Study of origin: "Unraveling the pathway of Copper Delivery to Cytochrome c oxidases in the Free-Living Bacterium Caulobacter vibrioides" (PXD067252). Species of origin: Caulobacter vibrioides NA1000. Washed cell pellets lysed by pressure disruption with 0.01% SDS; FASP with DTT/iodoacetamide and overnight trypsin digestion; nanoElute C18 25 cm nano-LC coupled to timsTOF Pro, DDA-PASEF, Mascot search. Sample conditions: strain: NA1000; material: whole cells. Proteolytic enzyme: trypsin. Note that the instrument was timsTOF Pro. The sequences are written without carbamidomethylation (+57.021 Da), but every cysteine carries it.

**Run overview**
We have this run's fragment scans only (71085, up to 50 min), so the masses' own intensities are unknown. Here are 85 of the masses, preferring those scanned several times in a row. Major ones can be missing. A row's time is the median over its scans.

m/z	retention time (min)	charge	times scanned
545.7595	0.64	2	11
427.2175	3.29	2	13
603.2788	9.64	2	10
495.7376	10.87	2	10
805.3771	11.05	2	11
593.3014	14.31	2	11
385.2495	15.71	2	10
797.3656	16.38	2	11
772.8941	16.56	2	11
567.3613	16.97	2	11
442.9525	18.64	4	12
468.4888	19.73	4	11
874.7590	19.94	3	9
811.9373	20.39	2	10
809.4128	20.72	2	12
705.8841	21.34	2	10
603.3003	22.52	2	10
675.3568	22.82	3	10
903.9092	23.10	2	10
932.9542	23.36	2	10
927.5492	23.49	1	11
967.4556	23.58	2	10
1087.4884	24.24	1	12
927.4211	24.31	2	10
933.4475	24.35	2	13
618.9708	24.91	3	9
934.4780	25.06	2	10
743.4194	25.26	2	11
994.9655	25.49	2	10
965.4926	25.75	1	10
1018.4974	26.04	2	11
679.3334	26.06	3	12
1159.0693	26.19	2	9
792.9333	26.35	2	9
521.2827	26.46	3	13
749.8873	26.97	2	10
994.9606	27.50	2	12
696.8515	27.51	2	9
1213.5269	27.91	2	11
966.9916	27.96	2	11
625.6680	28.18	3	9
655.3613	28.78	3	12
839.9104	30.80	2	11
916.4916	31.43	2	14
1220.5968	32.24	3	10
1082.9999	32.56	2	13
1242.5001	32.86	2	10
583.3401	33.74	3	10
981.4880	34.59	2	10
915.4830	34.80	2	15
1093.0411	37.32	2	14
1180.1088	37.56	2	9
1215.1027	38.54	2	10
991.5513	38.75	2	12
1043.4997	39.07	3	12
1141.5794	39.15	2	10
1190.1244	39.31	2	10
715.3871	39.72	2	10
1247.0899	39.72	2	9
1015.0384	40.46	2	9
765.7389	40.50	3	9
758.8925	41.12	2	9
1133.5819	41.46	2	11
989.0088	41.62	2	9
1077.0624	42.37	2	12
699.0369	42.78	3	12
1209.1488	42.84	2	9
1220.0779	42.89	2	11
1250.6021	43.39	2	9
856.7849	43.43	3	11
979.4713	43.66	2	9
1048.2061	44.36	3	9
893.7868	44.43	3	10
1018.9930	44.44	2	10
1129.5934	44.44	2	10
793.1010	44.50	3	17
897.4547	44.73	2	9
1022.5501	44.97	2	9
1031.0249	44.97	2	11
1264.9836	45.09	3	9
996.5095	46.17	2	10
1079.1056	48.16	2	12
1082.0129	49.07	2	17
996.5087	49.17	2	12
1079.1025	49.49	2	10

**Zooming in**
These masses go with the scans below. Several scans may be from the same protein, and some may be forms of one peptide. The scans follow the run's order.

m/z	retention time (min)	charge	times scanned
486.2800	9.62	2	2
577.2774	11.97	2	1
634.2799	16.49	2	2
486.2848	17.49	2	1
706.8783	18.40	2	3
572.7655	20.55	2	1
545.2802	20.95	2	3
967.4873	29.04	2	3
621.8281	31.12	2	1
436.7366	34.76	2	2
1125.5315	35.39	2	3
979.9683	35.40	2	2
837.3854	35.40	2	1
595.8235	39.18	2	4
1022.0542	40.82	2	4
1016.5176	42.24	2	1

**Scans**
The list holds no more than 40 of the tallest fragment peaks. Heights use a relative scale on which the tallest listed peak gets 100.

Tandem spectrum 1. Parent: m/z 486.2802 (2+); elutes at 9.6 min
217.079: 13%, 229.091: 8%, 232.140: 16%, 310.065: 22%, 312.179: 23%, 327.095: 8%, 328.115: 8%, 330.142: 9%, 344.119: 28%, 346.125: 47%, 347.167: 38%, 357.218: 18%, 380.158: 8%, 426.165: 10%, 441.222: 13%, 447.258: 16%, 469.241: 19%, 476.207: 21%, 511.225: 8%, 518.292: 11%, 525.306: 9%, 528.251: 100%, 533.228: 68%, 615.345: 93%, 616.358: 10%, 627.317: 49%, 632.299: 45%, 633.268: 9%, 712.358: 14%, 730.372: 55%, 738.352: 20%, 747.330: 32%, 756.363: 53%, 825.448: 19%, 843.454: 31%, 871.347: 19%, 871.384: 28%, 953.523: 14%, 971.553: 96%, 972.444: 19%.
Best hit: KIDPAKGDK
Probability correct: 0.99
Fragment annotation: 357.218 is b3, 447.258 is y4, 469.241 is PAKGD internal, 518.292 is y5, 525.306 is b5, 615.345 is y6, 712.358 is y7-H2O, 730.372 is y7, 825.448 is b8, 843.454 is y8, 971.553 is precursor
Likely also present: TDEVSEHR (2+, m/z 486.72): 312.179 is y2, 346.125 is b3, 441.222 is y3, 528.251 is y4, 627.317 is y5, 756.363 is y6

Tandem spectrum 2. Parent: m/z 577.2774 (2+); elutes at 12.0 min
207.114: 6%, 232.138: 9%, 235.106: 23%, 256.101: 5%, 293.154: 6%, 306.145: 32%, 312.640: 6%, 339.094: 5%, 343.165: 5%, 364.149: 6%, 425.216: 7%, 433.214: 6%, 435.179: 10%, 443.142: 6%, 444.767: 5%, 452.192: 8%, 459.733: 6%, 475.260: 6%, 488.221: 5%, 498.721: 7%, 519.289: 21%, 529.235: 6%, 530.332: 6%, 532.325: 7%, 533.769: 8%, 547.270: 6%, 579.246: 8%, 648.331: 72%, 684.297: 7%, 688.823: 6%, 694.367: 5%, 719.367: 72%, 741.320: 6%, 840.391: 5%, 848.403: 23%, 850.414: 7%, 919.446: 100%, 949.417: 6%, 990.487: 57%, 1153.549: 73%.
Best hit: YAAEAEN(+0.98)TKR
Probability correct: 0.55
Fragment annotation: 207.114 is a2, 235.106 is b2, 306.145 is b3, 435.179 is b4, 488.221 is b5-H2O, 519.289 is y4, 648.331 is y5, 719.367 is y6, 848.403 is y7, 919.446 is y8, 990.487 is y9, 1153.549 is precursor

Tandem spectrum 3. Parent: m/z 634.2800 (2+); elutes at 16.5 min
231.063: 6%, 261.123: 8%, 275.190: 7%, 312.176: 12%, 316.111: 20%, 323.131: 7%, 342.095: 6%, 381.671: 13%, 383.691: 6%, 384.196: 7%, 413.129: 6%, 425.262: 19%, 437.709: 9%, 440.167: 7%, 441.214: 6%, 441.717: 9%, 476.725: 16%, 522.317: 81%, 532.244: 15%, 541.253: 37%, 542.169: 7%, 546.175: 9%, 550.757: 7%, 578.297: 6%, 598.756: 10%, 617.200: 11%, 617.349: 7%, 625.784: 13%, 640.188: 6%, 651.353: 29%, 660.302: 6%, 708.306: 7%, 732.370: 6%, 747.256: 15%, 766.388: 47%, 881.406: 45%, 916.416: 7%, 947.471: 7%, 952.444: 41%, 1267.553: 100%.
Best hit: ADEADDEPLHR
Probability correct: 0.99
Fragment annotation: 312.176 is y2, 316.111 is b3, 383.691 is y6^2, 425.262 is y3, 441.214 is y7^2, 476.725 is y8^2, 522.317 is y4, 532.244 is y9-H2O^2, 541.253 is y9^2, 598.756 is y10^2, 617.200 is b6, 651.353 is y5, 766.388 is y6, 881.406 is y7, 952.444 is y8, 1267.553 is precursor

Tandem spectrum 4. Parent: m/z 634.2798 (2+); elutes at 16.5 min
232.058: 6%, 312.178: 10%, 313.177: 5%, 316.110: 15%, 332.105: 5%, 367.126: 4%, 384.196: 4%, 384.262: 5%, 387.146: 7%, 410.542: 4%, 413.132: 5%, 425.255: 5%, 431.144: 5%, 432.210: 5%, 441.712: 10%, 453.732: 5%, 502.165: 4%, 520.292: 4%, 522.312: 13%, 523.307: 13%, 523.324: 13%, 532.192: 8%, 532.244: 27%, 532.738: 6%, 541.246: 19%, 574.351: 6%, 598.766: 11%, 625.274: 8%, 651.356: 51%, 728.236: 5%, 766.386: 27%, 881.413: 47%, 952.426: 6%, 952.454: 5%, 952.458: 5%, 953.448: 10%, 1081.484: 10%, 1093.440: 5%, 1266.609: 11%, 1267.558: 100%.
Same precursor as scan 3 and at about the same time. Shared peaks include that scan's y3, y4, y5, y6, y7, y8, y9^2 and y10^2.
Best hit: ADEADDEPLHR
Probability correct: 0.99
Fragment annotation: 312.178 is y2, 316.110 is b3, 387.146 is b4, 425.255 is y3, 432.210 is y7-H2O^2, 522.312 is y4, 532.244 is y9-H2O^2, 532.738 is y9-NH3^2, 541.246 is y9^2, 598.766 is y10^2, 625.274 is precursor-H2O^2, 651.356 is y5, 728.236 is b7-H2O, 766.386 is y6, 881.413 is y7, 952.454 is y8, 1081.484 is y9, 1093.440 is b10, 1267.558 is precursor

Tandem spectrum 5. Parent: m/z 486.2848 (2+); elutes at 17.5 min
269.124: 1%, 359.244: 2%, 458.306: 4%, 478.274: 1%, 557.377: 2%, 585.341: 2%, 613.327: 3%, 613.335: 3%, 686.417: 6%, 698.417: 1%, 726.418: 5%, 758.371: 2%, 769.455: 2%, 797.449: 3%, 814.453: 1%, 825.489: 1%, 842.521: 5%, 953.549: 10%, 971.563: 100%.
Best hit: EREVVIAR
Probability correct: 0.99
Fragment annotation: 269.124 is b2-NH3, 359.244 is y3, 458.306 is y4, 557.377 is y5, 613.327 is b5, 686.417 is y6, 698.417 is a6, 726.418 is b6, 769.455 is a7, 797.449 is b7, 825.489 is y7-NH3, 842.521 is y7, 971.563 is precursor

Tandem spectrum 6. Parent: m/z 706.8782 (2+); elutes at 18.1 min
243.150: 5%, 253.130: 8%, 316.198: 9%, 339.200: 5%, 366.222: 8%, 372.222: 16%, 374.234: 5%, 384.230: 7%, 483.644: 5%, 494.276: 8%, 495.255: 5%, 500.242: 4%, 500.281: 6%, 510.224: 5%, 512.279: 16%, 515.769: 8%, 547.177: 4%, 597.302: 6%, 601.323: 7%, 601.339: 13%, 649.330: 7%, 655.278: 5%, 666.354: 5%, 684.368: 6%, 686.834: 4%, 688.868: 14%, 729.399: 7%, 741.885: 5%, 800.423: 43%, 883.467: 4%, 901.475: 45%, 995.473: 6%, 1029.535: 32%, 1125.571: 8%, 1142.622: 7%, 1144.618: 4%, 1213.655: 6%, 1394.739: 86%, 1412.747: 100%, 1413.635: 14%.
Best hit: QAALQTAQTQGPAK
Probability correct: 0.99
Fragment annotation: 243.150 is a3, 253.130 is b3-H2O, 372.222 is y4, 384.230 is b4, 494.276 is b5-H2O, 495.255 is b5-NH3, 500.281 is y5, 512.279 is b5, 601.323 is y6, 666.354 is b7-H2O, 684.368 is b7, 729.399 is y7, 800.423 is y8, 883.467 is y9-H2O, 901.475 is y9, 1029.535 is y10, 1125.571 is y11-NH3, 1142.622 is y11, 1213.655 is y12, 1412.747 is precursor

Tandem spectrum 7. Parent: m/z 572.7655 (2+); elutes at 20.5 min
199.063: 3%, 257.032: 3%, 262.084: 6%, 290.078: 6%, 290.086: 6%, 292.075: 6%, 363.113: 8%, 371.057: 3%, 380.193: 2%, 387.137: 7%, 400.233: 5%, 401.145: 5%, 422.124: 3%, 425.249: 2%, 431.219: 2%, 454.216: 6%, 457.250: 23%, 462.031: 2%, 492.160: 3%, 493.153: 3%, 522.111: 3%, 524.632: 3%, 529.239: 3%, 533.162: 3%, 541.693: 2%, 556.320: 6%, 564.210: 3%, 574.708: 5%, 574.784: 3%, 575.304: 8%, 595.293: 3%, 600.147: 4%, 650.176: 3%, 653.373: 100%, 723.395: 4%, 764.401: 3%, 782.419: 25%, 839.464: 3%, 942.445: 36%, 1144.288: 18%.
Best hit: AMCEPVGGAPR
Probability correct: 0.99
Fragment annotation: 363.113 is b3, 400.233 is y4, 457.250 is y5, 492.160 is b4, 556.320 is y6, 653.373 is y7, 764.401 is y8-H2O, 782.419 is y8, 942.445 is y9

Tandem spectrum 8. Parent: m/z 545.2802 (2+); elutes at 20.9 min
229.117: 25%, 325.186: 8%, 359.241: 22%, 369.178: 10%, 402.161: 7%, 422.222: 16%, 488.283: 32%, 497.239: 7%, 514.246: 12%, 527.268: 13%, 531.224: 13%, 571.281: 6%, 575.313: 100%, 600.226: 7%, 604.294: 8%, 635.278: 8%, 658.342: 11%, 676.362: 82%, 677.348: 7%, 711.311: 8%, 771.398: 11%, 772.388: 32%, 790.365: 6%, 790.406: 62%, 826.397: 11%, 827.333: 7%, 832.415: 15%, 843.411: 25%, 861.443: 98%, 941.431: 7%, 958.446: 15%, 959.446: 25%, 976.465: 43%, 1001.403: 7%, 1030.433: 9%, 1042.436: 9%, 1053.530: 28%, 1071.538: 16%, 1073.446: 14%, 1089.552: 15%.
Best hit: LDANTSEAIR
Probability correct: 0.99
Fragment annotation: 229.117 is b2, 359.241 is y3, 402.161 is DANT internal, 422.222 is y8-H2O^2, 488.283 is y4, 497.239 is b5-H2O, 575.313 is y5, 676.362 is y6, 772.388 is y7-H2O, 790.406 is y7, 861.443 is y8, 959.446 is y9-NH3, 976.465 is y9, 1089.552 is precursor

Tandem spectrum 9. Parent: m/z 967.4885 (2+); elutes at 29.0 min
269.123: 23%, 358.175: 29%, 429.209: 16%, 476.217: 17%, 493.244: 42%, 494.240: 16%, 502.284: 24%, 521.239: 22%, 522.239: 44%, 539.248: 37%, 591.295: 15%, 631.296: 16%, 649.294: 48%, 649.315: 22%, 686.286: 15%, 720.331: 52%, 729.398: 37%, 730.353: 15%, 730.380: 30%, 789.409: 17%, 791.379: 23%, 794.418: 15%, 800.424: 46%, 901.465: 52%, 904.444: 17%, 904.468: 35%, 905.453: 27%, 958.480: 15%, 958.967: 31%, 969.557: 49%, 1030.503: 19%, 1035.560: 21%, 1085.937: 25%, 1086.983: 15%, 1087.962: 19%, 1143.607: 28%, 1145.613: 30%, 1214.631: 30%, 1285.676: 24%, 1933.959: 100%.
Relative to scan 6, the neutral mass is about 521.22 Da heavier. Shared peaks include that scan's y7, y8 and y9.
Best hit: ASQAYQAALQ(+0.98)TAQTQGPAK
Probability correct: 0.99
Fragment annotation: 269.123 is b3-H2O, 358.175 is b4, 429.209 is AQTQ internal, 493.244 is a5, 521.239 is b5, 649.294 is b6, 720.331 is b7, 729.398 is y7, 791.379 is b8, 800.424 is y8, 901.465 is y9, 904.444 is b9, 958.480 is precursor-H2O^2, 958.967 is precursor-NH3^2, 1030.503 is y10, 1143.607 is y11, 1214.631 is y12, 1285.676 is y13, 1933.959 is precursor

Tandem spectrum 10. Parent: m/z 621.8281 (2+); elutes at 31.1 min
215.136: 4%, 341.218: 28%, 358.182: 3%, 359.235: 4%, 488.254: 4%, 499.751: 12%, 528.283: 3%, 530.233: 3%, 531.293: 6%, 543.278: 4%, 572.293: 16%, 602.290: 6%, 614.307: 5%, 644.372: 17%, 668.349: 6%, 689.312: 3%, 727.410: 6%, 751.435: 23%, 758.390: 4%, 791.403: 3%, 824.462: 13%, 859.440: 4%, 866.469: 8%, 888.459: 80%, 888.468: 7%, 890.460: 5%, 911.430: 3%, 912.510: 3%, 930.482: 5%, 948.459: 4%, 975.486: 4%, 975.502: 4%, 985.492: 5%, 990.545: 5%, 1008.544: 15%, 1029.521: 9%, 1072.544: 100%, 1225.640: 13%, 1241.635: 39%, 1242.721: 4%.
Best hit: VAPSPM(+15.99)IGDLAR
Probability correct: 0.99
Fragment annotation: 358.182 is PM(+15.99)I internal, 359.235 is y3, 488.254 is y9^2, 531.293 is y5, 572.293 is y11^2, 644.372 is y6, 727.410 is y7-CH4SO, 791.403 is y7, 824.462 is y8-CH4SO, 888.459 is y8, 975.486 is y9, 1008.544 is y10-CH4SO, 1072.544 is y10

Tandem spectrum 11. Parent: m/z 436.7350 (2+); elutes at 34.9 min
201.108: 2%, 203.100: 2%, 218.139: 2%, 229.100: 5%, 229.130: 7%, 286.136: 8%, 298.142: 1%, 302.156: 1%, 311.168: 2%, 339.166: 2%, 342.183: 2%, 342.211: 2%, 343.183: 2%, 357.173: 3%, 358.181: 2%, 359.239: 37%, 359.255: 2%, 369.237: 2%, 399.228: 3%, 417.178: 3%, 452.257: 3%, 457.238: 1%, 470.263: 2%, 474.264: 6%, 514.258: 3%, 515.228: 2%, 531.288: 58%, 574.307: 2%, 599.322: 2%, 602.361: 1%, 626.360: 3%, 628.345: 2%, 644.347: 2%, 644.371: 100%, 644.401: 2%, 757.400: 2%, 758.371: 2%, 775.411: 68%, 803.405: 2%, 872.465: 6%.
Relative to scan 10, this peptide measures about 370.19 Da lighter. Recurring here: that scan's y3, y5 and y6.
Best hit: PMIGDLAR
Probability correct: 0.99
Fragment annotation: 201.108 is a2, 229.100 is b2, 229.130 is y2-NH3, 342.183 is b3, 342.211 is y3-NH3, 359.239 is y3, 417.178 is MIGD internal, 457.238 is y4-NH3, 474.264 is y4, 514.258 is y5-NH3, 531.288 is y5, 626.360 is y6-H2O, 644.371 is y6, 757.400 is y7-H2O, 775.411 is y7, 872.465 is precursor

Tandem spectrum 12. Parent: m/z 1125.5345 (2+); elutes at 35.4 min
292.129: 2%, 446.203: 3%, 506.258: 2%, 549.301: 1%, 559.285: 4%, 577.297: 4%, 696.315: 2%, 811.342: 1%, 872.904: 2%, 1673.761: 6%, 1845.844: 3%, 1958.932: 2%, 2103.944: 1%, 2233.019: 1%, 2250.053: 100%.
Best hit: GYALTAPLTEDGHIDEGEYAK
Probability correct: 0.90
Fragment annotation: 292.129 is b3, 506.258 is b5, 549.301 is a6, 559.285 is b6-H2O, 577.297 is b6, 696.315 is y6, 811.342 is y7, 872.904 is y16^2, 1673.761 is y15, 1845.844 is y17, 1958.932 is y18, 2103.944 is b20, 2250.053 is precursor

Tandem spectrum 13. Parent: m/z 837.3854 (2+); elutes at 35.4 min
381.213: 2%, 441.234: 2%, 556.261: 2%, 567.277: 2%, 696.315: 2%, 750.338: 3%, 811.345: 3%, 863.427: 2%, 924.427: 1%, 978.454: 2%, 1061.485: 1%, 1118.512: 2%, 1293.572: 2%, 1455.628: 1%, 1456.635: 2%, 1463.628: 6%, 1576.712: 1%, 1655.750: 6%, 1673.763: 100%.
Best hit: PLTEDGHIDEGEYAK
Probability correct: 0.99
Fragment annotation: 381.213 is y3, 441.234 is b4, 556.261 is b5, 567.277 is y5, 696.315 is y6, 750.338 is b7, 811.345 is y7, 863.427 is b8, 924.427 is y8, 978.454 is b9, 1061.485 is y9, 1118.512 is y10, 1293.572 is b12, 1456.635 is b13, 1463.628 is y13, 1576.712 is y14, 1673.763 is precursor

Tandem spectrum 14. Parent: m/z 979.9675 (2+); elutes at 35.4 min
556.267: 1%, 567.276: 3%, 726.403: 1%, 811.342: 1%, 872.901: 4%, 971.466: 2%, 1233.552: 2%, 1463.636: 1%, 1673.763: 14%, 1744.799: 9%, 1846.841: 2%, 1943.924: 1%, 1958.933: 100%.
Compared with scan 13, the neutral mass is about 285.16 Da heavier. Recurring here: that scan's y5, y7 and y13. Moved by the same mass: scan 13's b4 to 726.403 (b7 here).
Best hit: LTAPLTEDGHIDEGEYAK
Probability correct: 0.90
Fragment annotation: 567.276 is y5, 726.403 is b7, 811.342 is y7, 872.901 is y16^2, 971.466 is precursor-NH3^2, 1233.552 is y11, 1463.636 is y13, 1673.763 is y15, 1744.799 is y16, 1958.933 is precursor

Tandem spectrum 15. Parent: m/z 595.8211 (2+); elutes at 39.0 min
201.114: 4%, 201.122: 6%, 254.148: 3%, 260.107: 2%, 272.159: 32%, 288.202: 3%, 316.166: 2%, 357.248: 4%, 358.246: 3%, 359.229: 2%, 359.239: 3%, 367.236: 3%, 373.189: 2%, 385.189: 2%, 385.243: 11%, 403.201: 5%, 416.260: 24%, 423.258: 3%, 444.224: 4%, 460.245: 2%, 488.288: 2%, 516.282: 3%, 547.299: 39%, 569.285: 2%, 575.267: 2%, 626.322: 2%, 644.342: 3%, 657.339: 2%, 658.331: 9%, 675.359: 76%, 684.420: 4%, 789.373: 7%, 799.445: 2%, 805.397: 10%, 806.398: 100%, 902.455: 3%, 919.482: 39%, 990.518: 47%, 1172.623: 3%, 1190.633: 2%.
Best hit: SLALMQMGAIR
Probability correct: 0.99
Fragment annotation: 201.122 is b2, 254.148 is b3-H2O, 260.107 is MQ internal, 272.159 is b3, 288.202 is y2, 316.166 is ALM internal, 357.248 is a4, 359.239 is y3, 367.236 is b4-H2O, 373.189 is LMQ internal, 385.243 is b4, 416.260 is y4, 444.224 is ALMQ internal, 460.245 is y8^2, 488.288 is a5, 516.282 is b5, 547.299 is y5, 644.342 is b6, 658.331 is y6-NH3, 675.359 is y6, 789.373 is y7-NH3, 806.398 is y7, 902.455 is y8-NH3, 919.482 is y8, 990.518 is y9, 1190.633 is precursor

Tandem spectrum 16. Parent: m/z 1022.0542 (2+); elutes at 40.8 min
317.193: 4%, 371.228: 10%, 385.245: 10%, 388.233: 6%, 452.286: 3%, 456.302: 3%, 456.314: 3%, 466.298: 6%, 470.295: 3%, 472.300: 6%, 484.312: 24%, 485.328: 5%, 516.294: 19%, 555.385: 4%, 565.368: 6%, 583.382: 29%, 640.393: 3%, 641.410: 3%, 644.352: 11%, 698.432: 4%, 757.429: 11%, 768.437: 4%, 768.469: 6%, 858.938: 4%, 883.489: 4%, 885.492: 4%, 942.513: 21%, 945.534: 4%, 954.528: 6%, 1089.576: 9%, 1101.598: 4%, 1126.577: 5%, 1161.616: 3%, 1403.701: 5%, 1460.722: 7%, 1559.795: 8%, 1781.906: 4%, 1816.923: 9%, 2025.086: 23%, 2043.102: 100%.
Best hit: LLTGVVGGADAFGQLQQAAAR
Probability correct: 0.99
Fragment annotation: 317.193 is y3, 371.228 is LTGV internal, 385.245 is b4, 388.233 is y4, 466.298 is b5-H2O, 484.312 is b5, 516.294 is y5, 555.385 is a6, 565.368 is b6-H2O, 583.382 is b6, 640.393 is b7, 644.352 is y6, 757.429 is y7, 768.469 is b9, 883.489 is b10, 885.492 is y8, 942.513 is y9, 954.528 is b11, 1089.576 is y10, 1101.598 is b12, 1403.701 is y14, 1460.722 is y15, 1559.795 is y16, 1816.923 is y19, 2043.102 is precursor

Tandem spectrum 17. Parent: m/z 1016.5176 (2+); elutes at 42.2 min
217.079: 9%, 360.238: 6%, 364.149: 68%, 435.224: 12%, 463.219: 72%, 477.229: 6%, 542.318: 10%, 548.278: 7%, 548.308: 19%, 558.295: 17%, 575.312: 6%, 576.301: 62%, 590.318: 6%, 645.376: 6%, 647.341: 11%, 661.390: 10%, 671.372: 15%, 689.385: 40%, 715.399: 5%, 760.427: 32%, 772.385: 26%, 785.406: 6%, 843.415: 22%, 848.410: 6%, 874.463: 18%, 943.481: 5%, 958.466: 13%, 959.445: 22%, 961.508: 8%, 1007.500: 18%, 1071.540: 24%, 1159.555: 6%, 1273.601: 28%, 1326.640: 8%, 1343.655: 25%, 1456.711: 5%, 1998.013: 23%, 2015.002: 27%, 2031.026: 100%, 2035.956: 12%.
Best hit: SEFVILANSLDANT(-18.01)SEAIR
Probability correct: 0.85
Fragment annotation: 217.079 is b2, 364.149 is b3, 435.224 is a4, 463.219 is b4, 548.308 is a5, 558.295 is b5-H2O, 575.312 is y5, 576.301 is b5, 661.390 is a6, 671.372 is b6-H2O, 689.385 is b6, 760.427 is b7, 772.385 is y7, 785.406 is y15^2, 874.463 is b8, 943.481 is b9-H2O, 958.466 is y9, 961.508 is b9, 1007.500 is precursor-H2O^2, 1071.540 is y10, 1326.640 is y13-NH3, 1343.655 is y13, 1456.711 is y14

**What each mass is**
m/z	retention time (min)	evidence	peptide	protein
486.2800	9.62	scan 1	KIDPAKGDK	grpE
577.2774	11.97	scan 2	YAAEAEN(+0.98)TKR (uncertain)	grpE, if the peptide is right
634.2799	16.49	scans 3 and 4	ADEADDEPLHR	Uncharacterized protein (A0A0H3C9L7)
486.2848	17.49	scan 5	EREVVIAR	von Willebrand factor type A domain protein (A0A0H3C444)
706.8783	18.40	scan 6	QAALQTAQTQGPAK	Conserved hypothetical membrane protein (A0A0H3C8N5)
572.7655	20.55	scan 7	AMCEPVGGAPR	von Willebrand factor type A domain protein (A0A0H3C444)
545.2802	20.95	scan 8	LDANTSEAIR	Conserved hypothetical membrane protein (A0A0H3C8N5)
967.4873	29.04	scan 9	ASQAYQAALQ(+0.98)TAQTQGPAK	Conserved hypothetical membrane protein (A0A0H3C8N5)
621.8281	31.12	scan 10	VAPSPM(+15.99)IGDLAR	Conserved hypothetical membrane protein (A0A0H3C8N5)
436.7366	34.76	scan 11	PMIGDLAR	Conserved hypothetical membrane protein (A0A0H3C8N5)
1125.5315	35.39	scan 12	GYALTAPLTEDGHIDEGEYAK	Uncharacterized protein (A0A0H3C9L7)
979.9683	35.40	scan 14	LTAPLTEDGHIDEGEYAK	Uncharacterized protein (A0A0H3C9L7)
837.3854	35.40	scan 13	PLTEDGHIDEGEYAK	Uncharacterized protein (A0A0H3C9L7)
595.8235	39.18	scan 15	SLALMQMGAIR	Conserved hypothetical membrane protein (A0A0H3C8N5)
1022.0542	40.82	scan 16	LLTGVVGGADAFGQLQQAAAR	von Willebrand factor type A domain protein (A0A0H3C444)
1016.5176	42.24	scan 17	SEFVILANSLDANT(-18.01)SEAIR	Conserved hypothetical membrane protein (A0A0H3C8N5)

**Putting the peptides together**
- Scans 3, 4, 12, 13 and 14: 4 peptides of Uncharacterized protein (CCNA_01520, A0A0H3C9L7). These scans cover residues 26-46 and 81-91 of its 124 residues.
- Scans 5, 7 and 16: 3 peptides of von Willebrand factor type A domain protein (CCNA_00602, A0A0H3C444). These scans cover residues 243-253, 286-306 and 397-404 of its 437 residues.
- Scans 6, 8, 9, 10, 11, 15 and 17: 7 peptides of Conserved hypothetical membrane protein (CCNA_01724, A0A0H3C8N5). These scans cover residues 56-74, 92-102, 121-132 and 185-203 of its 250 residues.